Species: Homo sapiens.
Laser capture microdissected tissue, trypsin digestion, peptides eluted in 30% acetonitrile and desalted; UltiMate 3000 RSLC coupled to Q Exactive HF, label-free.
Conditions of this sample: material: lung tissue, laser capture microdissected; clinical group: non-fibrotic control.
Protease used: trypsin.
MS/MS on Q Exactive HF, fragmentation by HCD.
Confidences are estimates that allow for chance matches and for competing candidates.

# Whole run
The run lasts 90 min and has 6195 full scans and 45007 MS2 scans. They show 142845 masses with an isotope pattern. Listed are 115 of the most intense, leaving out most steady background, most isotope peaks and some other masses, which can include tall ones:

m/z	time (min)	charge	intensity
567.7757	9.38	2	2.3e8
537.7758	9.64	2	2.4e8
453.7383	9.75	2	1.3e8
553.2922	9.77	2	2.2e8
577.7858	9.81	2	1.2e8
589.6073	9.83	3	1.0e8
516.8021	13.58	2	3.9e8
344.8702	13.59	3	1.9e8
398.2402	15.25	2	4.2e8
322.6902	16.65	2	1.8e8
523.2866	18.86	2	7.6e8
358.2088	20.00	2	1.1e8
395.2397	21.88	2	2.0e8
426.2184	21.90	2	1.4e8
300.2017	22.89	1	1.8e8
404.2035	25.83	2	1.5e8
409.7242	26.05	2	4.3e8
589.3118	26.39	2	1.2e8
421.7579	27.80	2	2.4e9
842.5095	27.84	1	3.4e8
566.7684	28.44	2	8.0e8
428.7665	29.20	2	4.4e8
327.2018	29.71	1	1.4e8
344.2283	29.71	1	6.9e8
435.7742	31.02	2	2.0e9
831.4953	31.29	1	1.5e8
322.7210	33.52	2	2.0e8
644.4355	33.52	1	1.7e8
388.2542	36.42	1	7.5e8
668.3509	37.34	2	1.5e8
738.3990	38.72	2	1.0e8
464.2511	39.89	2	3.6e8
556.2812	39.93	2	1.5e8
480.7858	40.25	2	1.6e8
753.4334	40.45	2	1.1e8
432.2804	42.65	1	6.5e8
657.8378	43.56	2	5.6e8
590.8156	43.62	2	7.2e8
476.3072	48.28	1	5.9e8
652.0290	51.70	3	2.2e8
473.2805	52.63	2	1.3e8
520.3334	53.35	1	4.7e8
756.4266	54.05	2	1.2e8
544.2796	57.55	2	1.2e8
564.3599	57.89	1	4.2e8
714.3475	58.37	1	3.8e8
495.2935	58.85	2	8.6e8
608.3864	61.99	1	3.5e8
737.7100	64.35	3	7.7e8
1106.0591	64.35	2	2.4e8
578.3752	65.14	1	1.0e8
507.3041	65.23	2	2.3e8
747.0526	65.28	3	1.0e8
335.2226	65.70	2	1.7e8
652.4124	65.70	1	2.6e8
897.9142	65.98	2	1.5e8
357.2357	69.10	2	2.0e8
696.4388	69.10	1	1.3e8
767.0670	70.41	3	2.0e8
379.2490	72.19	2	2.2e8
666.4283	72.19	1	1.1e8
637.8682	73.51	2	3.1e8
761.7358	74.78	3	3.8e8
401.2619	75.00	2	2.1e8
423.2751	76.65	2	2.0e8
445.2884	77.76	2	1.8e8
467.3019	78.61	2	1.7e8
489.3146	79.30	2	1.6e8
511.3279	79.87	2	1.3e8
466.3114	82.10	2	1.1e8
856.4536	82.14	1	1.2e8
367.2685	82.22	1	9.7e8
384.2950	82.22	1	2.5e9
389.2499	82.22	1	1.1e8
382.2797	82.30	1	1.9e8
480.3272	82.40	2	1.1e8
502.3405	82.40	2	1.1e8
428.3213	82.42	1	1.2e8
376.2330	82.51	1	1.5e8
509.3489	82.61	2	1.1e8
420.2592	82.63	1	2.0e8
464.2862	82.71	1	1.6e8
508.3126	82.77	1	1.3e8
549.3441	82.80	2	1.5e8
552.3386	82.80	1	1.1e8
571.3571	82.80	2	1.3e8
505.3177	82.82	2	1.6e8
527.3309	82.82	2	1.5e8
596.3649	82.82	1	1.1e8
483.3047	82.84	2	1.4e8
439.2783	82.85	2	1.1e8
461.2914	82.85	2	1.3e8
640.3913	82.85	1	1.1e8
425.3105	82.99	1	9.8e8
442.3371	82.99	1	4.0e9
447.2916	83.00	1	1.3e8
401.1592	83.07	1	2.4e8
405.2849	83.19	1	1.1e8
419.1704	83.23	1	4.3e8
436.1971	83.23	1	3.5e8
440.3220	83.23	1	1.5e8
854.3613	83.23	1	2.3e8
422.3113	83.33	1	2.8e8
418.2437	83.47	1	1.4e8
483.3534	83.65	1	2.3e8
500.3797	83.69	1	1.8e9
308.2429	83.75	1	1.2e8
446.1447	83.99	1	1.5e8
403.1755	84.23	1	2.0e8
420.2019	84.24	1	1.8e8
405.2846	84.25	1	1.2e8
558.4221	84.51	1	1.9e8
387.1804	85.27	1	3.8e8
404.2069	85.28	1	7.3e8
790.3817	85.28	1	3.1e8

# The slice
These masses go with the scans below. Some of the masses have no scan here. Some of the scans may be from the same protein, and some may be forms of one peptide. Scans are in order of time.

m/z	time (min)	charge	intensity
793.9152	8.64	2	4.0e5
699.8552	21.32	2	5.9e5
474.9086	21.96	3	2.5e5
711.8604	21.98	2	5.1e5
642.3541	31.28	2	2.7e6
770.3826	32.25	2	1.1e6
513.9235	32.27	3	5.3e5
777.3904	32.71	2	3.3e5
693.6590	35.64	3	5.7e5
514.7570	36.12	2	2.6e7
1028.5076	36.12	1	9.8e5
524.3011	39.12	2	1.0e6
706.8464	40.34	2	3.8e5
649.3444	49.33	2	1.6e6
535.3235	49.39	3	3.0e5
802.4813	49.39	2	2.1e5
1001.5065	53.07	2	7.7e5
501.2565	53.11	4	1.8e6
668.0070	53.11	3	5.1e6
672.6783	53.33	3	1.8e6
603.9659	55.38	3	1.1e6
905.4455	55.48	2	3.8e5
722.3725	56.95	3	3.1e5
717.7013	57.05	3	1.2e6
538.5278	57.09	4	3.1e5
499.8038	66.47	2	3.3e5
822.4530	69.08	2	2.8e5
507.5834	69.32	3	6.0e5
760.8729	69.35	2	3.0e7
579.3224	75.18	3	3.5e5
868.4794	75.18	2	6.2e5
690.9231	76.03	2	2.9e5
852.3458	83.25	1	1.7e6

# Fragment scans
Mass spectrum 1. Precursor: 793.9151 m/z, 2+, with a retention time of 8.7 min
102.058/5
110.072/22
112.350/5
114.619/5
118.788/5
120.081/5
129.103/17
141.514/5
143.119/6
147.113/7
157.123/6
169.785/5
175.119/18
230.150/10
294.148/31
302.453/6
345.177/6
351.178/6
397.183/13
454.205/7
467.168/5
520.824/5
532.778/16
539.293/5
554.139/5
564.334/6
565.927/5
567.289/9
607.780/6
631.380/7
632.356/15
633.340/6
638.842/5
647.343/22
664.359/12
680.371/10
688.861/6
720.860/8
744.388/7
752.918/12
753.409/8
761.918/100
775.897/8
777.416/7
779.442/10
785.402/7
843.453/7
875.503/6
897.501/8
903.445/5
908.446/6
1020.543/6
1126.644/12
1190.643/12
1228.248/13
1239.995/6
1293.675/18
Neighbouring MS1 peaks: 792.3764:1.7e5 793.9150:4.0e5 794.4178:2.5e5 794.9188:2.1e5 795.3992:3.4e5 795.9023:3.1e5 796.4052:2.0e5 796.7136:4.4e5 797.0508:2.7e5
Candidates, best first:
#1 TGTHGLLVK[Methyl]QEDM[Oxidation]K [65%]
#2 TGTHGLLVKQE[Methyl]DM[Oxidation]K [10%]
#3 TGTHGLLVKQED[Methyl]M[Oxidation]K [10%]
These differ only in where the modification sits.
Source protein: Alpha-2-macroglobulin (A2M, P01023)
Fragment assignments (top candidate): imm H = 110.07; y_1-H2O+ = 129.10; y_1+ = 147.11; y_2-CH4SO+ = 230.15; y_2+ = 294.15; y_3-CH4SO+ = 345.18; b_4+ = 397.18; b_5+ = 454.21; a_6+ = 539.29; b_6+ = 567.29; y_11-CH4SO++ = 632.36; b_12++ = 647.34; y_11++ = 664.36; b_7+ = 680.37; b_13++ = 720.86; y_6-CH4SO+ = 744.39; precursor-CH4SO++ = 761.92; b_8+ = 779.44; precursor-NH3++ = 785.40; y_7-CH4SO+ = 843.45; y_8+ = 1020.54; y_10-CH4SO+ = 1126.64; y_10+ = 1190.64; b_12+ = 1293.68

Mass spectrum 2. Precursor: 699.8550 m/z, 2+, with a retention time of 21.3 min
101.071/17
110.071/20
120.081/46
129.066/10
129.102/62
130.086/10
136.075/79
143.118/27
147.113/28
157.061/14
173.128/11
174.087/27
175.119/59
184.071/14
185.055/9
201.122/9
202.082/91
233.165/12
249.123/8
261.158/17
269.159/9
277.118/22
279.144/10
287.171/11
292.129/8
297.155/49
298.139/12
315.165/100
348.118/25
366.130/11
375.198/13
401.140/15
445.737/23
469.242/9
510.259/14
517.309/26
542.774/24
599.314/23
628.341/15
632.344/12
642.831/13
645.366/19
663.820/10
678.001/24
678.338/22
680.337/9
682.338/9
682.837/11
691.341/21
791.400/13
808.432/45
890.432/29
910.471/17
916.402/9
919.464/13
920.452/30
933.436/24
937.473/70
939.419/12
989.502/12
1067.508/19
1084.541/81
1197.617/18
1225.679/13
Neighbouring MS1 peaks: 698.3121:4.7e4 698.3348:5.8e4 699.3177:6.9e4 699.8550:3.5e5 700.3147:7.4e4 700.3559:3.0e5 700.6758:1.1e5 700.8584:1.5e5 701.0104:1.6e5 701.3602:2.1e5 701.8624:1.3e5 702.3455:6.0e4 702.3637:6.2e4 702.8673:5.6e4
Candidates, best first:
#1 NSLFEYQK[Methyl]NNK [90%]
Source protein: Fibrinogen alpha chain (FGA, P02671)
Fragment assignments: imm Q = 101.07; imm F = 120.08; y_1-H2O+ = 129.10; y_1-NH3+ = 130.09; imm Y = 136.08; y_1+ = 147.11; int(SL-CO) = 173.13; a_2+ = 174.09; b_2-H2O+ = 184.07; b_2-NH3+ = 185.06; int(SL) = 201.12; b_2+ = 202.08; int(FE-CO) = 249.12; y_2+ = 261.16; int(FE) = 277.12; a_3+ = 287.17; int(YQ) = 292.13; b_3-H2O+ = 297.16; b_3-NH3+ = 298.14; b_3+ = 315.17; y_3+ = 375.20; y_7++ = 469.24; y_4+ = 517.31; y_8++ = 542.77; y_9++ = 599.31; y_5-NH3+ = 628.34; y_10++ = 642.83; y_5+ = 645.37; precursor-NH3++ = 691.34; y_6-NH3+ = 791.40; y_6+ = 808.43; y_7-H2O+ = 919.46; y_7-NH3+ = 920.45; y_7+ = 937.47; y_8-NH3+ = 1067.51; y_8+ = 1084.54; y_9+ = 1197.62

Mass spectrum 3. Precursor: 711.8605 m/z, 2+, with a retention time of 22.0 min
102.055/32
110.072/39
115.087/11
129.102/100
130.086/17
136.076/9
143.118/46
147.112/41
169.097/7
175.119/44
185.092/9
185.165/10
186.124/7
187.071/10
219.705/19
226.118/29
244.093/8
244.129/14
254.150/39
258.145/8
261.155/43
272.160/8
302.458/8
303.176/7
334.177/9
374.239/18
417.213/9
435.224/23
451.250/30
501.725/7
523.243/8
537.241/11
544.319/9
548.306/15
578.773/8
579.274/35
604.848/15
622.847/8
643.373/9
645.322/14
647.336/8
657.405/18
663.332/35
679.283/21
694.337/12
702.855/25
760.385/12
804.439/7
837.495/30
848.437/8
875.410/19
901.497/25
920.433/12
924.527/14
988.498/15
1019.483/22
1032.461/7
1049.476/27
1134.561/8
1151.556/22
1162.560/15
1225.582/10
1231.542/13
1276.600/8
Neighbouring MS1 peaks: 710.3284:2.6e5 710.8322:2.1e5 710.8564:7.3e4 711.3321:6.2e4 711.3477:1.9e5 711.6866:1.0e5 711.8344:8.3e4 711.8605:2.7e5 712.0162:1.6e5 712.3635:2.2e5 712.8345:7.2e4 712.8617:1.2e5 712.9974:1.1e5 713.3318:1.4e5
Candidates, best first:
#1 EK[Methyl]YIDQEELNK [90%]
Source protein: Heat shock protein HSP 90-beta (HSP90AB1, P08238) (or a close relative)
Fragment assignments: a_1+ = 102.06; y_1-H2O+ = 129.10; y_1-NH3+ = 130.09; imm Y = 136.08; y_1+ = 147.11; int(DQ) = 244.09; y_2-NH3+ = 244.13; b_2-H2O+ = 254.15; y_2+ = 261.16; b_2+ = 272.16; y_3+ = 374.24; b_3-H2O+ = 417.21; b_3+ = 435.22; b_4+ = 548.31; b_5-H2O+ = 645.32; y_10++ = 647.34; b_5+ = 663.33; precursor-H2O++ = 702.86; y_6+ = 760.39; y_7+ = 875.41; b_7+ = 920.43; y_8+ = 988.50; b_8+ = 1049.48; a_9+ = 1134.56; y_9+ = 1151.56; b_9+ = 1162.56; b_10+ = 1276.60

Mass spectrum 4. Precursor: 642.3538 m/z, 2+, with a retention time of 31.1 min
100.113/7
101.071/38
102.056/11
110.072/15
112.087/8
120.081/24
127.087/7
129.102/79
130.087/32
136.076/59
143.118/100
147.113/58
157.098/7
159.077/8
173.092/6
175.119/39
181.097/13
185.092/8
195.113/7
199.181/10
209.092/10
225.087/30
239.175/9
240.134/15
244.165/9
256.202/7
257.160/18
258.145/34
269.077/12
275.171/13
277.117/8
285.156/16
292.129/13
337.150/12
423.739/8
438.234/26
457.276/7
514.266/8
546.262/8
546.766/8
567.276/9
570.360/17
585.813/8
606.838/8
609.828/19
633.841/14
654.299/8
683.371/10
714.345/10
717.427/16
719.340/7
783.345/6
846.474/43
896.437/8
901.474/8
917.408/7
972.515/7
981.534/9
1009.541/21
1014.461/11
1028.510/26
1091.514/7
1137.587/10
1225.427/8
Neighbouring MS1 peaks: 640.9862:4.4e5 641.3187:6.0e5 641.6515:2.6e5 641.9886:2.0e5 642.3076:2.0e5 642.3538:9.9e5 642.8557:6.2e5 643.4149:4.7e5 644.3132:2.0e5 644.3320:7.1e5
Candidates, best first:
#1 LK[Methyl]NSLFEYQK [90%]
Source protein: Fibrinogen alpha chain (FGA, P02671)
Fragment assignments: imm Q = 101.07; imm E = 102.06; imm F = 120.08; y_1-H2O+ = 129.10; y_1-NH3+ = 130.09; imm Y = 136.08; y_1+ = 147.11; b_2-NH3+ = 239.18; b_2+ = 256.20; y_2-H2O+ = 257.16; y_2-NH3+ = 258.15; y_2+ = 275.17; int(FE) = 277.12; int(YQ) = 292.13; b_7++ = 423.74; y_3+ = 438.23; b_4+ = 457.28; y_4+ = 567.28; b_5+ = 570.36; y_9++ = 585.81; precursor-NH3++ = 633.84; y_5+ = 714.35; b_6+ = 717.43; b_7+ = 846.47; a_8+ = 981.53; b_8+ = 1009.54; y_8+ = 1028.51; b_9+ = 1137.59

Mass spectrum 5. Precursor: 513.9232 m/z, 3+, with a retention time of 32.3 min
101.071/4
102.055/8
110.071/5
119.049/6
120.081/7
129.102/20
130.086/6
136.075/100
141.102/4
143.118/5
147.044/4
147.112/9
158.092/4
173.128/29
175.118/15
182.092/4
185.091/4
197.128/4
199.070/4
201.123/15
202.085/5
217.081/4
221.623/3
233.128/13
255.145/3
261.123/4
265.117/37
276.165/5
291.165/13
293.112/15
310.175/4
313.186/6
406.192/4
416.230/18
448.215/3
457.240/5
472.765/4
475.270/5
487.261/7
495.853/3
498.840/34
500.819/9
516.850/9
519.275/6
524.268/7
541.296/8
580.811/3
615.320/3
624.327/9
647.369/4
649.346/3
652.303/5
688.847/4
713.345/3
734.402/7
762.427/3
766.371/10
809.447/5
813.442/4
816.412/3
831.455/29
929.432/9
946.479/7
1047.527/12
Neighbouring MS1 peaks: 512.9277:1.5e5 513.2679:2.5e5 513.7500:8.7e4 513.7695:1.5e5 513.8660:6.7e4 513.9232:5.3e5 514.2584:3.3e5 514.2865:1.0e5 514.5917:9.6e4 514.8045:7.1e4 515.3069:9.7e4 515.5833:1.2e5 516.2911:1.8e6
Candidates, best first:
#1 YESLTDPSKLDSGK [99%]
Source protein: Heat shock protein HSP 90-beta (HSP90AB1, P08238) (or a close relative)
Fragment assignments: imm E = 102.06; y_1-H2O+ = 129.10; y_1-NH3+ = 130.09; imm Y = 136.08; y_1+ = 147.11; int(SL-CO) = 173.13; int(PS) = 185.09; int(ES-H2O) = 199.07; int(SL) = 201.12; int(ES) = 217.08; a_2+ = 265.12; y_3+ = 291.17; b_2+ = 293.11; int(PSK) = 313.19; y_4+ = 406.19; y_8++ = 416.23; y_5+ = 519.28; y_10++ = 524.27; int(PSKLD) = 541.30; y_11++ = 580.81; y_12-H2O++ = 615.32; y_12++ = 624.33; y_6+ = 647.37; y_13++ = 688.85; y_7+ = 734.40; y_8-H2O+ = 813.44; y_8+ = 831.46; y_9+ = 946.48; y_10+ = 1047.53

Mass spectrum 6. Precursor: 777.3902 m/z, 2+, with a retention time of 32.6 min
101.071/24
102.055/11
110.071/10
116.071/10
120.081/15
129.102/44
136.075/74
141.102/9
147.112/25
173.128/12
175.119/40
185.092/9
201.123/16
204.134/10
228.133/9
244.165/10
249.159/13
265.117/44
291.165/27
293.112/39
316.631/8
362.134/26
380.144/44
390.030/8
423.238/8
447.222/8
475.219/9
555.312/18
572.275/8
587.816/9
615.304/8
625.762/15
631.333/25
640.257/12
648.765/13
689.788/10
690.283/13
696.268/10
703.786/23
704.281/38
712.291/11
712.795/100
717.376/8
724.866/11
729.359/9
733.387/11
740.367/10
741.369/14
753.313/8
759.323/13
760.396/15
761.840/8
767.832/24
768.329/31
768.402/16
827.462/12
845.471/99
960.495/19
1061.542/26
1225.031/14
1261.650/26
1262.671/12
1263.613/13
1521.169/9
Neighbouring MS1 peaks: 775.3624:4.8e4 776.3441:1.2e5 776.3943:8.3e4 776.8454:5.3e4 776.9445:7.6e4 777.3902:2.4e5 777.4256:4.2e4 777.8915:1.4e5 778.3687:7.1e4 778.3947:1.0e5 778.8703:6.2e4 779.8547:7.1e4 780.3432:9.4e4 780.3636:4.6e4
Relative to scan 5, the neutral mass is about 14.02 Da heavier. Shared peaks include scan 5's b_2+, y_1+ and y_3+. Moved by the same mass, divided by the ion's charge: scan 5's y_8+ to 845.47, y_8++ to 423.24, y_9+ to 960.50, y_10+ to 1061.54, y_11++ to 587.82.
Candidates, best first:
#1 YESLTDPSK[Methyl]LDSGK [70%]
#2 YESLTDPSKLD[Methyl]SGK [10%]
These differ only in where the modification sits.
Source protein: Heat shock protein HSP 90-beta (HSP90AB1, P08238) (or a close relative)
Fragment assignments (top candidate): imm E = 102.06; y_1-H2O+ = 129.10; imm Y = 136.08; y_1+ = 147.11; int(SL-CO) = 173.13; int(PS) = 185.09; int(SL) = 201.12; y_2+ = 204.13; a_2+ = 265.12; y_3+ = 291.17; b_2+ = 293.11; b_3-H2O+ = 362.13; b_3+ = 380.14; y_8++ = 423.24; b_4-H2O+ = 475.22; int(PSK[Methyl]LD) = 555.31; y_11++ = 587.82; y_12++ = 631.33; y_8-H2O+ = 827.46; y_8+ = 845.47; y_9+ = 960.50; y_10+ = 1061.54; y_12+ = 1261.65; b_11+ = 1263.61

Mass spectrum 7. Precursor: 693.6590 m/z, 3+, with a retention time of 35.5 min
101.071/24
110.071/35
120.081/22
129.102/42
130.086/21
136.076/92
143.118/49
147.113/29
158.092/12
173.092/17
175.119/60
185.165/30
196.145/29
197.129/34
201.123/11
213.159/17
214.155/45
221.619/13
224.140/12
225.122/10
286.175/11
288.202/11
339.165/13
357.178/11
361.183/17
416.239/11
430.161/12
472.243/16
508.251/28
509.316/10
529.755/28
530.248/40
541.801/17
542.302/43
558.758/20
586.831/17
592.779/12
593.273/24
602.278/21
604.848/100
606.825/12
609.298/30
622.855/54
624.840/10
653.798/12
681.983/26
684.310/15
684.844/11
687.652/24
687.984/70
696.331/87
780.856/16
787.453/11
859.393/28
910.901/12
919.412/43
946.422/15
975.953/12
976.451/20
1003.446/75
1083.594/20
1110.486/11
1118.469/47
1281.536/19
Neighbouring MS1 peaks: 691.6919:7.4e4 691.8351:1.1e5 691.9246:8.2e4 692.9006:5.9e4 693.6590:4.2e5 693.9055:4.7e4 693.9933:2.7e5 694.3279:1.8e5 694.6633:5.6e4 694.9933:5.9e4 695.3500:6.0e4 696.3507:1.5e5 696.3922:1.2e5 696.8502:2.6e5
Candidates, best first:
#1 QLNYK[Methyl]HYDGSYSTFGER [85%]
Source protein: Alpha-2-macroglobulin (A2M, P01023)
Fragment assignments: a_1+ = 101.07; imm H = 110.07; imm F = 120.08; imm Y = 136.08; y_1-NH3+ = 158.09; y_1+ = 175.12; a_2+ = 214.16; b_2-H2O+ = 224.14; b_2-NH3+ = 225.12; b_3-NH3+ = 339.17; y_3+ = 361.18; b_7-H2O++ = 472.24; y_4+ = 508.25; b_8-H2O++ = 529.76; b_8-NH3++ = 530.25; b_9-NH3++ = 558.76; b_10-NH3++ = 602.28; y_5+ = 609.30; precursor-H2O+++ = 687.65; precursor-NH3+++ = 687.98; y_6+ = 696.33; y_13++ = 780.86; y_7+ = 859.39; y_15-NH3++ = 910.90; y_15++ = 919.41; y_8+ = 946.42; y_16++ = 975.95; y_16++ isotope = 976.45; y_9+ = 1003.45; y_10+ = 1118.47; y_11+ = 1281.54

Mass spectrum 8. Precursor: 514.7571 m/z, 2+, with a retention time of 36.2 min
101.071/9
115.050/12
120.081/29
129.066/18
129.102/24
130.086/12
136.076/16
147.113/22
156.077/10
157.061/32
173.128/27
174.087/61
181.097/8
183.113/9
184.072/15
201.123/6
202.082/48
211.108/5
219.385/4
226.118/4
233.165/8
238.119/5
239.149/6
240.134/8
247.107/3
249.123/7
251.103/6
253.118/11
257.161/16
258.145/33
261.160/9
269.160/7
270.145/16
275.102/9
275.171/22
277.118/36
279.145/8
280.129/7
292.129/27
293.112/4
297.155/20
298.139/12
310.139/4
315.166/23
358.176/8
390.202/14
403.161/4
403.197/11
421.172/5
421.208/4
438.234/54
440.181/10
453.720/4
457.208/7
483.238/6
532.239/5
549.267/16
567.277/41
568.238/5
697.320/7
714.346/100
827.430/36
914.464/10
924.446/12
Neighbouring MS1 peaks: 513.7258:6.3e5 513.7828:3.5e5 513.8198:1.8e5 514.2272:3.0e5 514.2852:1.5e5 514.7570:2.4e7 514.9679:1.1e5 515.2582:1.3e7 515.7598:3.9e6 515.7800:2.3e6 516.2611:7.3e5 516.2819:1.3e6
Against scan 4, the neutral mass is about 255.19 Da lighter. Recurring here: that scan's y_1+, y_2+, y_3+, y_4+ and y_5+. Moved by the same mass: scan 4's b_4+ to 202.08 (b_2+ here), b_5+ to 315.17 (b_3+ here).
Candidates, best first:
#1 NSLFEYQK [99%]
Source protein: Fibrinogen alpha chain (FGA, P02671)
Fragment assignments: imm Q = 101.07; imm F = 120.08; y_1-H2O+ = 129.10; y_1-NH3+ = 130.09; imm Y = 136.08; y_1+ = 147.11; int(SL-CO) = 173.13; a_2+ = 174.09; int(SL-H2O) = 183.11; b_2-H2O+ = 184.07; int(SL) = 201.12; b_2+ = 202.08; int(LF-CO) = 233.17; int(FE-CO) = 249.12; y_2-H2O+ = 257.16; y_2-NH3+ = 258.15; int(LF) = 261.16; int(EY-H2O) = 275.10; y_2+ = 275.17; int(FE) = 277.12; int(YQ) = 292.13; int(EY) = 293.11; b_3-H2O+ = 297.16; b_3-NH3+ = 298.14; b_3+ = 315.17; int(LFE) = 390.20; int(EYQ-H2O) = 403.16; int(EYQ) = 421.17; y_3-NH3+ = 421.21; y_3+ = 438.23; int(FEY) = 440.18; y_4-H2O+ = 549.27; y_4+ = 567.28; int(FEYQ) = 568.24; y_5-NH3+ = 697.32; y_5+ = 714.35; y_6+ = 827.43; y_7+ = 914.46

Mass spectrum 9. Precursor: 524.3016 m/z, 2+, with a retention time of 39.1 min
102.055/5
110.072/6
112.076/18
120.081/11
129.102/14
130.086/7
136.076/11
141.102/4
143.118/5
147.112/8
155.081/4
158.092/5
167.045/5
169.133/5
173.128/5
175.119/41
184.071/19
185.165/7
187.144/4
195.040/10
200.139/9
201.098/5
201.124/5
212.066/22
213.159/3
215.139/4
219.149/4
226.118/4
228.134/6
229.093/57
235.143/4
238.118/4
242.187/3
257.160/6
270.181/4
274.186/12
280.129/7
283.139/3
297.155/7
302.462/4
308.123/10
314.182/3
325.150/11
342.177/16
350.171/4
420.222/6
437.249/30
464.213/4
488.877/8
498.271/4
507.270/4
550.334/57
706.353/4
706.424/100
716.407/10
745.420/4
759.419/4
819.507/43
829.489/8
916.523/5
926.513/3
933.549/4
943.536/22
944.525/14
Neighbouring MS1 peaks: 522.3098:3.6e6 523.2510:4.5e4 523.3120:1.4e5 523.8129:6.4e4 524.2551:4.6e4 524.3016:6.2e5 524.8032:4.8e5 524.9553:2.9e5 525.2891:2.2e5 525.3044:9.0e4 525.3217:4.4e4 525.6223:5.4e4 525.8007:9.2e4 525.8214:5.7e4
Candidates, best first:
#1 NNIK[Formyl]LYVR [90%]
Source protein: Heat shock protein HSP 90-beta (HSP90AB1, P08238) (or a close relative)
Fragment assignments: imm Y = 136.08; y_1-NH3+ = 158.09; y_1+ = 175.12; int(NI-CO) = 200.14; a_2+ = 201.10; b_2-NH3+ = 212.07; int(NI) = 228.13; b_2+ = 229.09; int(IK[Formyl]-CO) = 242.19; y_2-NH3+ = 257.16; int(IK[Formyl]) = 270.18; y_2+ = 274.19; a_3+ = 314.18; b_3-NH3+ = 325.15; b_3+ = 342.18; y_3-NH3+ = 420.22; y_3+ = 437.25; b_4+ = 498.27; y_4+ = 550.33; y_5+ = 706.42; y_6+ = 819.51; y_7-NH3+ = 916.52; y_7+ = 933.55

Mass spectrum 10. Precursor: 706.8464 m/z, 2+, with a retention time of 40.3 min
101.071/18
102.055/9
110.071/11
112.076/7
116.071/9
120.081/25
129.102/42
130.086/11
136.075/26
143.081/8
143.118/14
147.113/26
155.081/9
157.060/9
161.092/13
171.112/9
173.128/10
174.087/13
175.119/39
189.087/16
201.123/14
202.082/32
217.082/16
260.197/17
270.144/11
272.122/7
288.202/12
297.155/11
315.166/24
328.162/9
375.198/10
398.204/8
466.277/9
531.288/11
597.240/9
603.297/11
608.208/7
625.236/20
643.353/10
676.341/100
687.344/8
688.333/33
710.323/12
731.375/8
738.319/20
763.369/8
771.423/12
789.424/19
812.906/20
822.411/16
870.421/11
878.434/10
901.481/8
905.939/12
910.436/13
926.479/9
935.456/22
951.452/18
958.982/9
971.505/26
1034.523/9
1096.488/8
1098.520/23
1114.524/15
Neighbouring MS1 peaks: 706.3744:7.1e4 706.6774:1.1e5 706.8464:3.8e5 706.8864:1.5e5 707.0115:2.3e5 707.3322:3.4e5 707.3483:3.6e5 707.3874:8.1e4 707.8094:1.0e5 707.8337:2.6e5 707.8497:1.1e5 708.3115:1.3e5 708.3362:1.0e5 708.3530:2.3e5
Relative to scan 2, this peptide measures about 13.98 Da heavier. Shared peaks include scan 2's b_2+, b_3+, y_1+ and y_3+. Shifted by that mass: scan 2's y_4+ to 531.29, y_6+ to 822.41, y_7+ to 951.45, y_8+ to 1098.52.
Candidates, best first:
#1 NSLFEYQK[Formyl]NNK [90%]
Source protein: Fibrinogen alpha chain (FGA, P02671)
Fragment assignments: imm Q = 101.07; imm E = 102.06; imm F = 120.08; y_1-H2O+ = 129.10; y_1-NH3+ = 130.09; imm Y = 136.08; y_1+ = 147.11; a_2+ = 174.09; b_2+ = 202.08; b_3-H2O+ = 297.16; b_3+ = 315.17; y_3+ = 375.20; y_4+ = 531.29; y_6+ = 822.41; y_7+ = 951.45; y_8+ = 1098.52

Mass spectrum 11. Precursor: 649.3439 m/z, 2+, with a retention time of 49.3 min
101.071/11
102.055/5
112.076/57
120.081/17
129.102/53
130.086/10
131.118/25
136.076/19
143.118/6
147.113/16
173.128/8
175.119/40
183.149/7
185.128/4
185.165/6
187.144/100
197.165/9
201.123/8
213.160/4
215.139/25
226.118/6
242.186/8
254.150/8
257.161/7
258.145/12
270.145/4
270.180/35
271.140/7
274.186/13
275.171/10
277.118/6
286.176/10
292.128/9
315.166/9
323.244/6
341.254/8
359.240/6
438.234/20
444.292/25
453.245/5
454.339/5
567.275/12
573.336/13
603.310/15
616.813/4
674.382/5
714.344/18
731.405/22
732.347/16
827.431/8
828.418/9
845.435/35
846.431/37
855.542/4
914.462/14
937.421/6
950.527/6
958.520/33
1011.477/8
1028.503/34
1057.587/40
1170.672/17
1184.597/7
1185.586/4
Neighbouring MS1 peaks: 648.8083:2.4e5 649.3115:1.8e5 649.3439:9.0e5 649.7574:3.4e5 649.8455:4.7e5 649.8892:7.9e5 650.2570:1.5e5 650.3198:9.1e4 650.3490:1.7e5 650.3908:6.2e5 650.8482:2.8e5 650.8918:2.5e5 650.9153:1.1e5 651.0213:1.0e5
Against scan 4, this peptide measures about 13.98 Da heavier. The peaks in common include that scan's y_1+, y_2+, y_3+, y_4+, y_5+ and y_8+. Shifted by that mass: scan 4's b_2+ to 270.18, b_6+ to 731.41.
Candidates, best first:
#1 LK[Formyl]NSLFEYQK [90%]
Source protein: Fibrinogen alpha chain (FGA, P02671)
Fragment assignments: imm Q = 101.07; imm E = 102.06; imm F = 120.08; y_1-H2O+ = 129.10; y_1-NH3+ = 130.09; imm Y = 136.08; y_1+ = 147.11; a_2+ = 242.19; y_2-H2O+ = 257.16; y_2-NH3+ = 258.15; b_2+ = 270.18; y_2+ = 275.17; int(NSL) = 315.17; y_3+ = 438.23; b_4-H2O+ = 453.25; y_4+ = 567.28; y_5+ = 714.34; b_6+ = 731.41; y_6+ = 827.43; y_7+ = 914.46; y_8-NH3+ = 1011.48; y_8+ = 1028.50; y_9+ = 1184.60

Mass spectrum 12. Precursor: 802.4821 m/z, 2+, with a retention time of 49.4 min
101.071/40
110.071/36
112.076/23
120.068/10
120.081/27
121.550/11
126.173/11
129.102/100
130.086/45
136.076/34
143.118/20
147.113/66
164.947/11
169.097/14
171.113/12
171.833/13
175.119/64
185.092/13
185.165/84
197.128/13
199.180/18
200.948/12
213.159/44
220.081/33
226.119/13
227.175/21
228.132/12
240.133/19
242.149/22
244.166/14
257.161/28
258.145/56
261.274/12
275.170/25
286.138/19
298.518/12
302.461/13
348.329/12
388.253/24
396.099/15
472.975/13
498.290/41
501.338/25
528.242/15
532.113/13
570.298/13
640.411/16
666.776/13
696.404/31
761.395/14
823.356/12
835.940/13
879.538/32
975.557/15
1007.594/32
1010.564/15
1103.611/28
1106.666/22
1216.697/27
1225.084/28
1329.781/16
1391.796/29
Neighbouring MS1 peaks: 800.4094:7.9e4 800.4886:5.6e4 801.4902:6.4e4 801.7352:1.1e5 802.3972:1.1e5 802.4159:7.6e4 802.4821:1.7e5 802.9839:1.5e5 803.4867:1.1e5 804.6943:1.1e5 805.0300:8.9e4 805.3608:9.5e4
Candidates, best first:
#1 VIEK[Formyl]VQHIQLLQK [90%]
Source protein: Fibrinogen alpha chain (FGA, P02671)
Fragment assignments: imm Q = 101.07; imm H = 110.07; y_1-H2O+ = 129.10; y_1-NH3+ = 130.09; y_1+ = 147.11; a_2+ = 185.17; int(LL-CO) = 199.18; b_2+ = 213.16; int(LL) = 227.18; int(VQ) = 228.13; int(IQ) = 242.15; y_2-H2O+ = 257.16; y_2-NH3+ = 258.15; y_2+ = 275.17; int(EK[Formyl]) = 286.14; y_3+ = 388.25; b_4+ = 498.29; y_4+ = 501.34; y_11++ = 696.40; y_7+ = 879.54; b_8+ = 975.56; y_8+ = 1007.59; b_9+ = 1103.61; y_9+ = 1106.67; b_10+ = 1216.70; b_11+ = 1329.78; y_11+ = 1391.80

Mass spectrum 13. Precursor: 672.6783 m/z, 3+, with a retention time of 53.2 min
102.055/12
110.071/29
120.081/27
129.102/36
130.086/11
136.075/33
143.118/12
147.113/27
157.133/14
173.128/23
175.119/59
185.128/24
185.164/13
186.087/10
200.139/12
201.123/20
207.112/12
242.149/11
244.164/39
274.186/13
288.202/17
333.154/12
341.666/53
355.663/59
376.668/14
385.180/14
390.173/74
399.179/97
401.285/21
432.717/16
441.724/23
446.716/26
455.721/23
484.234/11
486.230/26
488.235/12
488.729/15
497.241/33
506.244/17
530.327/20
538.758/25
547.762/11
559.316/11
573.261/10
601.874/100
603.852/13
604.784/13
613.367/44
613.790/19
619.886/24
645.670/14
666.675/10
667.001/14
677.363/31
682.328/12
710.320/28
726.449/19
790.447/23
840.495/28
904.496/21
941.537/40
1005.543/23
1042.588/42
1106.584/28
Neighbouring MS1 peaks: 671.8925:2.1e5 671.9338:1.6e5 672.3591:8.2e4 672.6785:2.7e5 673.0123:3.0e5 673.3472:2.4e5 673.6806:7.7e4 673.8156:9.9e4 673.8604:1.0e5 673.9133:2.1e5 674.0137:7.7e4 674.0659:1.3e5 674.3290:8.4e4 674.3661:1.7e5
Candidates, best first:
#1 NNK[Methyl]DSHSLTTNIM[Oxidation]EILR [75%]
#2 NNKD[Methyl]SHSLTTNIM[Oxidation]EILR [10%]
These differ only in where the modification sits.
Source protein: Fibrinogen alpha chain (FGA, P02671)
Fragment assignments (top candidate): imm E = 102.06; imm H = 110.07; int(SL-CO) = 173.13; y_1+ = 175.12; int(SL) = 201.12; y_2+ = 288.20; b_6++ = 355.66; b_7-H2O++ = 390.17; b_7++ = 399.18; y_3+ = 401.29; b_8-H2O++ = 446.72; b_8++ = 455.72; b_4+ = 486.23; b_9-H2O++ = 497.24; b_9++ = 506.24; y_4+ = 530.33; b_10-H2O++ = 547.76; b_5+ = 573.26; b_11-H2O++ = 604.78; y_5-CH4SO+ = 613.37; b_11++ = 613.79; precursor-H2O+++ = 666.68; precursor-NH3+++ = 667.00; y_5+ = 677.36; a_6+ = 682.33; b_6+ = 710.32; y_6-CH4SO+ = 726.45; y_6+ = 790.45; y_7-CH4SO+ = 840.50; y_7+ = 904.50; y_8-CH4SO+ = 941.54; y_8+ = 1005.54; y_9-CH4SO+ = 1042.59; y_9+ = 1106.58

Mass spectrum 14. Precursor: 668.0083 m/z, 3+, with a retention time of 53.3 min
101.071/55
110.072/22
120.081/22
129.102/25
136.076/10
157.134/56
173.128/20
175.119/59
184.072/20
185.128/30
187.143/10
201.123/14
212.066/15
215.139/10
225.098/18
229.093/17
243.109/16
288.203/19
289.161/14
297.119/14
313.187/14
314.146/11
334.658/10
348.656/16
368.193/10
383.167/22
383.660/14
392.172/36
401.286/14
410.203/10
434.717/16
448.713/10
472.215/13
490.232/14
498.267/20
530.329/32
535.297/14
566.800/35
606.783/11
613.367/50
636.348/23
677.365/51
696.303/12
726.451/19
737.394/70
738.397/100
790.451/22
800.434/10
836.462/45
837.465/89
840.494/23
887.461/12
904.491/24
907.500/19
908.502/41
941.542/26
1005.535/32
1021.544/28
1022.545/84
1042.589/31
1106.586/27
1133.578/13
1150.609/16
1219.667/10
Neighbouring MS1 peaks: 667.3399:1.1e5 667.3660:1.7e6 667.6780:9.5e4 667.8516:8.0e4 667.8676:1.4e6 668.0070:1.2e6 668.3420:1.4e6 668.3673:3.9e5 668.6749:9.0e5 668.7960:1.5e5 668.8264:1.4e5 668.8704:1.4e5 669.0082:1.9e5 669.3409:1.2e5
Candidates, best first:
#1 NNKDSHSLTTNIM[Oxidation]EILR [99%]
Source protein: Fibrinogen alpha chain (FGA, P02671)
Fragment assignments: imm H = 110.07; y_1+ = 175.12; b_2-NH3+ = 212.07; b_2+ = 229.09; y_2+ = 288.20; b_6++ = 348.66; b_7-H2O++ = 383.17; b_7-NH3++ = 383.66; b_7++ = 392.17; y_3+ = 401.29; b_8++ = 448.71; b_4+ = 472.22; b_9-H2O++ = 490.23; y_4+ = 530.33; b_11++ = 606.78; y_5-CH4SO+ = 613.37; y_5+ = 677.37; b_6+ = 696.30; y_6-CH4SO+ = 726.45; y_6+ = 790.45; y_7-CH4SO+ = 840.49; y_15++ = 887.46; y_7+ = 904.49; y_8-CH4SO+ = 941.54; y_8+ = 1005.54; y_9-CH4SO+ = 1042.59; y_9+ = 1106.59; y_10+ = 1219.67
Apparently also in the isolation window: ALQNAVTTFVNR/2 at m/z 667.37, with b_2+ = 185.13; y_2+ = 289.16; b_3+ = 313.19; b_5+ = 498.27; y_4+ = 535.30; y_5+ = 636.35; y_6+ = 737.39; y_7+ = 836.46; y_8+ = 907.50; y_9+ = 1021.54

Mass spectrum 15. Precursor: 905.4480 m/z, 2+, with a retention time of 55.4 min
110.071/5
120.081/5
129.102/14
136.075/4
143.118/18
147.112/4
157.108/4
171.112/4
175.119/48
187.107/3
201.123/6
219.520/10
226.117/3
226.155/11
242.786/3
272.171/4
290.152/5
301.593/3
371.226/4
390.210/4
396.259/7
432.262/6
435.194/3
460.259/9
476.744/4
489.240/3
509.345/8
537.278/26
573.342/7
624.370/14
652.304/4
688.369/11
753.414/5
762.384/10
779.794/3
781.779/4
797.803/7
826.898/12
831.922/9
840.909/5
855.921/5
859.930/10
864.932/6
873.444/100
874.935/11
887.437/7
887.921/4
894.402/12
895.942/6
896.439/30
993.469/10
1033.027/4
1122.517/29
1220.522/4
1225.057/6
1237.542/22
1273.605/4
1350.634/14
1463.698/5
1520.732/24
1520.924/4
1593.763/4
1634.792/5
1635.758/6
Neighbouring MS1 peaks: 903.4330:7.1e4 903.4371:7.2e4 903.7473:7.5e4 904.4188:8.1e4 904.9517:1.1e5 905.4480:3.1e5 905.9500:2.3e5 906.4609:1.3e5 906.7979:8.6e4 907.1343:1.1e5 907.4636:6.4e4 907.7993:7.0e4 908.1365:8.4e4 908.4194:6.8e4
Candidates, best first:
#1 M[Oxidation]K[Methyl]GLIDEVNQDFTNR [90%]
Source protein: Fibrinogen alpha chain (FGA, P02671)
Fragment assignments: imm F = 120.08; int(GL-CO) = 143.12; y_1-H2O+ = 157.11; int(GL) = 171.11; y_1+ = 175.12; b_2-CH4SO+ = 226.16; b_2+ = 290.15; y_3+ = 390.21; b_4-CH4SO+ = 396.26; a_4+ = 432.26; b_4+ = 460.26; b_5-CH4SO+ = 509.35; y_4+ = 537.28; b_5+ = 573.34; b_6-CH4SO+ = 624.37; y_5+ = 652.30; b_6+ = 688.37; b_7-CH4SO+ = 753.41; y_14++ = 831.92; precursor-CH4SO++ = 873.44; y_7+ = 894.40; precursor-H2O++ = 896.44; y_8+ = 993.47; y_9+ = 1122.52; y_10-NH3+ = 1220.52; y_10+ = 1237.54; b_11+ = 1273.61; y_11+ = 1350.63; y_12+ = 1463.70; y_13+ = 1520.73; b_14+ = 1635.76

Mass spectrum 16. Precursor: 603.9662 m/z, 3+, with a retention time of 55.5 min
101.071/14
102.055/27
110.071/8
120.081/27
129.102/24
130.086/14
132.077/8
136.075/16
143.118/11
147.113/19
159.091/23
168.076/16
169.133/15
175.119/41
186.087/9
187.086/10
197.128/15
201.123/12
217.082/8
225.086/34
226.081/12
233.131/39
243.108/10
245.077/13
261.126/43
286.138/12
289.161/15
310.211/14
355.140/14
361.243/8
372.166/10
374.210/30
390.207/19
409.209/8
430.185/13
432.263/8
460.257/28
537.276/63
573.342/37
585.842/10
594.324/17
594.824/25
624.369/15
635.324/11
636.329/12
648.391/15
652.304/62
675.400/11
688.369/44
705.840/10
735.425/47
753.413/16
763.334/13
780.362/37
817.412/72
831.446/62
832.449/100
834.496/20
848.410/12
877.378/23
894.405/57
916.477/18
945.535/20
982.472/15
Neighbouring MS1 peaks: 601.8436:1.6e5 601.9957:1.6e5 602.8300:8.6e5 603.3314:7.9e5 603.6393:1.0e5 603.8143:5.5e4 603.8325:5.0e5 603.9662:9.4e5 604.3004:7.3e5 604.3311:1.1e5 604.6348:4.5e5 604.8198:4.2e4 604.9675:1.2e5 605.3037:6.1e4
Same neutral mass as scan 15, in a different charge state and at about the same time. Recurring here: scan 15's b_4+, b_5+, b_6+, y_1+, y_3+, y_4+, y_5+ and y_7+.
Candidates, best first:
#1 M[Oxidation]K[Methyl]GLIDEVNQDFTNR [85%]
Source protein: Fibrinogen alpha chain (FGA, P02671)
Fragment assignments: imm Q = 101.07; imm E = 102.06; imm F = 120.08; y_1+ = 175.12; y_2+ = 289.16; y_3+ = 390.21; b_7++ = 409.21; a_4+ = 432.26; b_4+ = 460.26; y_4+ = 537.28; b_5+ = 573.34; b_6-CH4SO+ = 624.37; y_5+ = 652.30; b_6+ = 688.37; b_7-CH4SO+ = 753.41; y_6-NH3+ = 763.33; y_6+ = 780.36; b_7+ = 817.41; y_7-NH3+ = 877.38; y_7+ = 894.41; b_8+ = 916.48

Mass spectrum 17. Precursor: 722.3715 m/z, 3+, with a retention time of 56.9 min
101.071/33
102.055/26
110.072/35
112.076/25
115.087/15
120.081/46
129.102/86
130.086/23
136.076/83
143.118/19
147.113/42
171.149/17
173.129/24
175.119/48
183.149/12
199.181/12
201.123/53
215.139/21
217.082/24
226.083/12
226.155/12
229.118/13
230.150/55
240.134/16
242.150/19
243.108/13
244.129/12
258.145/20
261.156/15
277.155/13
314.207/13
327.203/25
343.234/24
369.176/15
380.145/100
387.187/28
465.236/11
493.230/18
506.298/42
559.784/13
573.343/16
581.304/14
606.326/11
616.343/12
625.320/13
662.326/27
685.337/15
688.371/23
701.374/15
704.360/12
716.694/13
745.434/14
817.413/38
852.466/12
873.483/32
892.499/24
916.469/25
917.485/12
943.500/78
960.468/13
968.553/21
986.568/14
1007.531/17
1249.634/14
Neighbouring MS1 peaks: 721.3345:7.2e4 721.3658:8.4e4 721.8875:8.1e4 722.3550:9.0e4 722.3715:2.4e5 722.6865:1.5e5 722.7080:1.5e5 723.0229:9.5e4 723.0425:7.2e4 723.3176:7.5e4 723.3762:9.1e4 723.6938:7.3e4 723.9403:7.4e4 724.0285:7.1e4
Against scan 15, the neutral mass is about 355.21 Da heavier. Shared peaks include that scan's b_5+ and b_6+. Moved by the same mass: scan 15's y_3+ to 745.43 (y_6+ here), y_4+ to 892.50 (y_7+ here), y_5+ to 1007.53 (y_8+ here), y_7+ to 1249.63 (y_10+ here).
Candidates, best first:
#1 M[Oxidation]K[Methyl]GLIDEVNQDFTNRINK [85%]
Source protein: Fibrinogen alpha chain (FGA, P02671)
Fragment assignments: imm Q = 101.07; imm E = 102.06; imm F = 120.08; y_1-H2O+ = 129.10; y_1-NH3+ = 130.09; y_1+ = 147.11; b_2-CH4SO+ = 226.16; y_2-NH3+ = 244.13; y_2+ = 261.16; y_9-NH3++ = 559.78; b_5+ = 573.34; y_10++ = 625.32; b_6+ = 688.37; precursor-NH3+++ = 716.69; y_6+ = 745.43; b_7+ = 817.41; y_7+ = 892.50; y_8+ = 1007.53; y_10+ = 1249.63

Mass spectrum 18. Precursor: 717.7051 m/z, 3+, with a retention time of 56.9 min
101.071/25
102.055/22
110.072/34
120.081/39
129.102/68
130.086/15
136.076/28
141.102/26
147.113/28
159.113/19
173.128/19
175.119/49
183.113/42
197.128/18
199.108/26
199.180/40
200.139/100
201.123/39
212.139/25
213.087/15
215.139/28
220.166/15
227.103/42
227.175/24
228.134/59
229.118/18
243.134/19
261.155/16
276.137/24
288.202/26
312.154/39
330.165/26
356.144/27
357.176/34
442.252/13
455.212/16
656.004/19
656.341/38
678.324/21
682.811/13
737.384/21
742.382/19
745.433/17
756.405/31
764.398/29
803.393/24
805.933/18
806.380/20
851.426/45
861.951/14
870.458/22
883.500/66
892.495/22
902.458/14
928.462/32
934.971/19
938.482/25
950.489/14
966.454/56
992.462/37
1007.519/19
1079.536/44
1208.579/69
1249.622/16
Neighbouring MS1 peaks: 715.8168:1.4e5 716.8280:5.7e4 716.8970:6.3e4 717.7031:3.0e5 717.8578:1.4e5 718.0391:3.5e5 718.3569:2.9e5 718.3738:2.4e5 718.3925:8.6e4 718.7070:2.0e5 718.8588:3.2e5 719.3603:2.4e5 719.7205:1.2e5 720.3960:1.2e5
Relative to scan 17, this peptide measures about 14.00 Da lighter. Recurring here: that scan's y_1+, y_2+, y_6+, y_7+, y_8+ and y_10+.
Candidates, best first:
#1 M[Oxidation]KGLIDEVNQDFTNRINK [90%]
Source protein: Fibrinogen alpha chain (FGA, P02671)
Fragment assignments: imm Q = 101.07; imm E = 102.06; imm F = 120.08; y_1-H2O+ = 129.10; y_1-NH3+ = 130.09; y_1+ = 147.11; b_2-CH4SO+ = 212.14; y_2+ = 261.16; b_2+ = 276.14; b_6-H2O+ = 656.34; y_6+ = 745.43; b_7+ = 803.39; y_7+ = 892.50; b_8+ = 902.46; y_16++ = 938.48; y_8+ = 1007.52; y_10+ = 1249.62
Apparently also in the isolation window: NIEIDSPYEISR/2 at m/z 718.36, with y_1+ = 175.12; b_2+ = 228.13; b_3+ = 357.18; y_7+ = 851.43; y_8+ = 966.45; y_9+ = 1079.54; y_10+ = 1208.58

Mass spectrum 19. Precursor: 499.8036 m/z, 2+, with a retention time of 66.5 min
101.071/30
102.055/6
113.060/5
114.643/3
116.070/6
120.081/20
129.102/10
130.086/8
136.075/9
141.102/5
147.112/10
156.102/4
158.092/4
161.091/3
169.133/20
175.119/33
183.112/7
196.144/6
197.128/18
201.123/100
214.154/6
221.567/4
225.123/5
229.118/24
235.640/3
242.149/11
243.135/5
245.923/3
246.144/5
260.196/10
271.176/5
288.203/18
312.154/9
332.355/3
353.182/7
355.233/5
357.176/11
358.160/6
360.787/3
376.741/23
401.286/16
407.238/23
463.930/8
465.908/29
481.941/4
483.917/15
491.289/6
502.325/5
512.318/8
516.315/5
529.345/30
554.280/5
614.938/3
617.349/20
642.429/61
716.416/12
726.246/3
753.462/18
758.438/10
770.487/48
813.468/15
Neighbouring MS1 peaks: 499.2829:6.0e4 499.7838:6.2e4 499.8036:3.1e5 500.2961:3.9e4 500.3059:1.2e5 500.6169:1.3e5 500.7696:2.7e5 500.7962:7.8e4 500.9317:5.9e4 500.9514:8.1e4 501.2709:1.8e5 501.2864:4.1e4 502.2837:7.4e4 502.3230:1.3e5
Candidates, best first:
#1 DLQLQILR [99%]
Source protein: SUN domain-containing protein 1 (SUN1, O94901)
Fragment assignments: imm Q = 101.07; y_1-NH3+ = 158.09; y_1+ = 175.12; a_2+ = 201.12; int(LQ-CO) = 214.15; b_2+ = 229.12; int(LQ) = 242.15; y_2-NH3+ = 271.18; y_2+ = 288.20; int(LQL) = 355.23; b_3+ = 357.18; y_3+ = 401.29; precursor-NH3++ = 491.29; y_4-NH3+ = 512.32; y_4+ = 529.35; y_5+ = 642.43; y_6-NH3+ = 753.46; y_6+ = 770.49

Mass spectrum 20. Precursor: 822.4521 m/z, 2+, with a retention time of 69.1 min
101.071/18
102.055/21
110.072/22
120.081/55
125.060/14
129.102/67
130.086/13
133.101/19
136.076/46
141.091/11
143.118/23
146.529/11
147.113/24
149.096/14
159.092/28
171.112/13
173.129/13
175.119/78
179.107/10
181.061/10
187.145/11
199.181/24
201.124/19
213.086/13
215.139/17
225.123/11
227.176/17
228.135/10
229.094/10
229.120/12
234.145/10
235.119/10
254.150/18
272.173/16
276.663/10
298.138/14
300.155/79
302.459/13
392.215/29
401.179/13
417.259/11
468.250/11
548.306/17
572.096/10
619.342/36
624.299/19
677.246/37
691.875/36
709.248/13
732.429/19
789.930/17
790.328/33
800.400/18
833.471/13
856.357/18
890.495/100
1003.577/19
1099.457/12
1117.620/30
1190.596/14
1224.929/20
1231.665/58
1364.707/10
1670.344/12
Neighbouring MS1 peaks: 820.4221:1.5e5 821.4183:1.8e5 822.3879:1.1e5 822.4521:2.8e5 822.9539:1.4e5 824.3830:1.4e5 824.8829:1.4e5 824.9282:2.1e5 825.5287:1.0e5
Candidates, best first:
#1 ADLINNLGTIAK[Formyl]SGTK [90%]
Source protein: Heat shock protein HSP 90-beta (HSP90AB1, P08238) (or a close relative)
Fragment assignments: y_1-H2O+ = 129.10; y_1-NH3+ = 130.09; y_1+ = 147.11; b_3+ = 300.16; y_4+ = 392.22; y_5+ = 548.31; y_6+ = 619.34; b_6-NH3+ = 624.30; y_7+ = 732.43; y_8+ = 833.47; y_9+ = 890.50; y_10+ = 1003.58; y_11+ = 1117.62; y_12+ = 1231.67

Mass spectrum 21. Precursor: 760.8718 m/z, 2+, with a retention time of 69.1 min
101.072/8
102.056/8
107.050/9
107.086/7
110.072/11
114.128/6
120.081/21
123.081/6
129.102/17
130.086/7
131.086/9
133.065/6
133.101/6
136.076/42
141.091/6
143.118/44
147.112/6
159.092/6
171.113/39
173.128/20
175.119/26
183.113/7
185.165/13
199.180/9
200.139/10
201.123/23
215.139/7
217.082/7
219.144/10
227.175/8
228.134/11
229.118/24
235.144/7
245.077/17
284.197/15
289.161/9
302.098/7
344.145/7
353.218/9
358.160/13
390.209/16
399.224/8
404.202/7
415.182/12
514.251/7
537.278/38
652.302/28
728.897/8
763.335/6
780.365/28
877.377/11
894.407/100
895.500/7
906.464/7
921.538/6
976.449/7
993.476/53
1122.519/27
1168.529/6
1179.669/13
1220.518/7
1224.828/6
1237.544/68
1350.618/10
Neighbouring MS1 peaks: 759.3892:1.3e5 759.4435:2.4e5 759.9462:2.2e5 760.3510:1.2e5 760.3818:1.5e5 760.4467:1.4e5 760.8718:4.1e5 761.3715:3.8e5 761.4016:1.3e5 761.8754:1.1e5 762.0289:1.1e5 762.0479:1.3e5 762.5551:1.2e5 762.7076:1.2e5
Compared with scan 16, this peptide measures about 289.15 Da lighter. Shared peaks include scan 16's y_1+, y_2+, y_3+, y_4+, y_5+, y_6+ and y_7+. Shifted by that mass: that scan's b_4+ to 171.11 (b_2+ here), b_5+ to 284.20 (b_3+ here), b_6+ to 399.22 (b_4+ here).
Candidates, best first:
#1 GLIDEVNQDFTNR [99%]
Source protein: Fibrinogen alpha chain (FGA, P02671)
Fragment assignments: imm Q = 101.07; imm E = 102.06; imm F = 120.08; a_2+ = 143.12; b_2+ = 171.11; y_1+ = 175.12; int(LI-CO) = 199.18; int(ID-CO) = 201.12; int(DE-CO) = 217.08; int(LI) = 227.18; int(ID) = 229.12; int(DE) = 245.08; b_3+ = 284.20; y_2+ = 289.16; int(DEV) = 344.15; int(IDE) = 358.16; y_3+ = 390.21; b_4+ = 399.22; y_4+ = 537.28; y_5+ = 652.30; y_6-NH3+ = 763.34; y_6+ = 780.37; y_7-NH3+ = 877.38; y_7+ = 894.41; y_8-NH3+ = 976.45; y_8+ = 993.48; y_9+ = 1122.52; y_10-NH3+ = 1220.52; y_10+ = 1237.54; y_11+ = 1350.62

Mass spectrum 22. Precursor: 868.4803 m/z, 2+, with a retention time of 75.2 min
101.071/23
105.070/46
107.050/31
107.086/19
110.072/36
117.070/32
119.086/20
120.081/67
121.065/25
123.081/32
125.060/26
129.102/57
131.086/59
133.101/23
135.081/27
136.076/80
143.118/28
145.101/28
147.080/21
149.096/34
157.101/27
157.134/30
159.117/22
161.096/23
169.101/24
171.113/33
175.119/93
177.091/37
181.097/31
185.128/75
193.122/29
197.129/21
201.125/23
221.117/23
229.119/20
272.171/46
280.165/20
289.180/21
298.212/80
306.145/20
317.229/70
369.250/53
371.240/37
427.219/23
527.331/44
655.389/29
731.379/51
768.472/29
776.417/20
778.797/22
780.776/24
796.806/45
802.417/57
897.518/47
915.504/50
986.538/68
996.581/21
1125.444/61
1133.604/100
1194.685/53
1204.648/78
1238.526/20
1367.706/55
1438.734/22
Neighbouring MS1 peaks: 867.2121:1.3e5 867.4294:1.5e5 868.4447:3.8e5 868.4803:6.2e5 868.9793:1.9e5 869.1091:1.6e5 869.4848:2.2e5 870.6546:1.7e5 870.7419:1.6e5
Candidates, best first:
#1 ALLAYAFALAGNQDK[Methyl]R [90%]
Source protein: Alpha-2-macroglobulin (A2M, P01023)
Fragment assignments: imm Q = 101.07; imm F = 120.08; imm Y = 136.08; a_2+ = 157.13; y_1+ = 175.12; b_2+ = 185.13; b_3+ = 298.21; int(AYA) = 306.15; y_2+ = 317.23; b_4+ = 369.25; y_6+ = 731.38; y_14++ = 776.42; y_7+ = 802.42; y_8+ = 915.50; y_9+ = 986.54; y_10+ = 1133.60; y_11+ = 1204.65; y_12+ = 1367.71; y_13+ = 1438.73

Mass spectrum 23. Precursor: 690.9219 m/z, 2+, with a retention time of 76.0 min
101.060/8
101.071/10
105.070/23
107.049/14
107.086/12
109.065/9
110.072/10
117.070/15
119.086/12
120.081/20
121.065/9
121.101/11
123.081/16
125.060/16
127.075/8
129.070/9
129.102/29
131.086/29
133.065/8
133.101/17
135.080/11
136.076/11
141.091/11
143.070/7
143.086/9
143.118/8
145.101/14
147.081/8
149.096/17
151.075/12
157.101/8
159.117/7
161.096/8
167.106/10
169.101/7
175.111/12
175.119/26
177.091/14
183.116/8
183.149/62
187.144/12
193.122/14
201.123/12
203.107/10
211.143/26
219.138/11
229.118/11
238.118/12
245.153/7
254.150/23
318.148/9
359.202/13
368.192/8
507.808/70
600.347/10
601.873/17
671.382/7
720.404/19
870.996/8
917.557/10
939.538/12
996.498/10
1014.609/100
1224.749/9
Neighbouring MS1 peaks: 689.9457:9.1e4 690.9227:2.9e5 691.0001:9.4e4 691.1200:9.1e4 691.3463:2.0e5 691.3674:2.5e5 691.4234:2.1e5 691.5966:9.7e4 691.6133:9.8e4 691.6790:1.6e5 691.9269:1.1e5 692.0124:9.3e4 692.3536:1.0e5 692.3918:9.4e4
Candidates, best first:
#1 GVPIPNK[Formyl]VIFIR [35%]
Source protein: Alpha-2-macroglobulin (A2M, P01023), if the peptide is right
Fragment assignments: imm F = 120.08; a_2+ = 129.10; y_1+ = 175.12; b_3+ = 254.15; b_7-NH3++ = 359.20; int(PNK[Formyl]) = 368.19; y_8++ = 507.81; y_7+ = 917.56; y_8+ = 1014.61; y_10+ = 1224.75

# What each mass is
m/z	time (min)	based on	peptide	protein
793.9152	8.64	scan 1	TGTHGLLVK[Methyl]QEDM[Oxidation]K (site uncertain)	A2M
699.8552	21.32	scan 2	NSLFEYQK[Methyl]NNK	FGA
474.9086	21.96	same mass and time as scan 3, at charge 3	EK[Methyl]YIDQEELNK	HSP90AB1 (or a close relative)
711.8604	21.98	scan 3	EK[Methyl]YIDQEELNK	HSP90AB1 (or a close relative)
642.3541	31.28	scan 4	LK[Methyl]NSLFEYQK	FGA
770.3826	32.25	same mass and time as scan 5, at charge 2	YESLTDPSKLDSGK	HSP90AB1 (or a close relative)
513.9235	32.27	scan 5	YESLTDPSKLDSGK	HSP90AB1 (or a close relative)
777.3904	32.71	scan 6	YESLTDPSK[Methyl]LDSGK (site uncertain)	HSP90AB1 (or a close relative)
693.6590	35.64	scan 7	QLNYK[Methyl]HYDGSYSTFGER	A2M
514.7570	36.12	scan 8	NSLFEYQK	FGA
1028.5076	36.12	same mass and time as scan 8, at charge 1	NSLFEYQK	FGA
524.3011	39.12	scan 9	NNIK[Formyl]LYVR	HSP90AB1 (or a close relative)
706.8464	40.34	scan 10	NSLFEYQK[Formyl]NNK	FGA
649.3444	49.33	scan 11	LK[Formyl]NSLFEYQK	FGA
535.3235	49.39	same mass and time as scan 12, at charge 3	VIEK[Formyl]VQHIQLLQK	FGA
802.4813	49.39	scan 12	VIEK[Formyl]VQHIQLLQK	FGA
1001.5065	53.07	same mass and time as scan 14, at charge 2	NNKDSHSLTTNIM[Oxidation]EILR	FGA
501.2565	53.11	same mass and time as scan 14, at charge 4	NNKDSHSLTTNIM[Oxidation]EILR	FGA
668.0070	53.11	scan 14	NNKDSHSLTTNIM[Oxidation]EILR	FGA
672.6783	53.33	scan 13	NNK[Methyl]DSHSLTTNIM[Oxidation]EILR (site uncertain)	FGA
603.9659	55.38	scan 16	M[Oxidation]K[Methyl]GLIDEVNQDFTNR	FGA
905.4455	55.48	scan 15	M[Oxidation]K[Methyl]GLIDEVNQDFTNR	FGA
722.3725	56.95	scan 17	M[Oxidation]K[Methyl]GLIDEVNQDFTNRINK	FGA
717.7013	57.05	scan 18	M[Oxidation]KGLIDEVNQDFTNRINK	FGA
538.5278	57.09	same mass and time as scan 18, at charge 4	M[Oxidation]KGLIDEVNQDFTNRINK	FGA
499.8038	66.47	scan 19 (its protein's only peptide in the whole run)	DLQLQILR	SUN1 (rests on one peptide)
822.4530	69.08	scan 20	ADLINNLGTIAK[Formyl]SGTK	HSP90AB1 (or a close relative)
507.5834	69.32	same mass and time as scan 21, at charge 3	GLIDEVNQDFTNR	FGA
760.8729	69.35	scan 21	GLIDEVNQDFTNR	FGA
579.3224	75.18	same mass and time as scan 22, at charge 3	ALLAYAFALAGNQDK[Methyl]R	A2M
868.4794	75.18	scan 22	ALLAYAFALAGNQDK[Methyl]R	A2M
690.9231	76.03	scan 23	GVPIPNK[Formyl]VIFIR (only a guess)	A2M, if the peptide is right
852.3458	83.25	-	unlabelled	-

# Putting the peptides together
- Scans 1, 7 and 22: 3 peptides of Alpha-2-macroglobulin (A2M, P01023). These scans cover residues 508-521, 1015-1031 and 1148-1163 of its 1474 residues. Scan 23 may belong here too.
- Scans 2, 4, 8, 10, 11, 12, 13, 14, 15, 16, 17, 18 and 21: 8 peptides of Fibrinogen alpha chain (FGA, P02671). These scans cover residues 70-114 and 145-157 of its 866 residues.
- Scans 3, 5, 6, 9 and 20: 4 peptides of Heat shock protein HSP 90-beta (HSP90AB1, P08238). These scans cover residues 56-69, 96-111, 274-284 and 351-358 of its 724 residues. Each could also come from a close relative.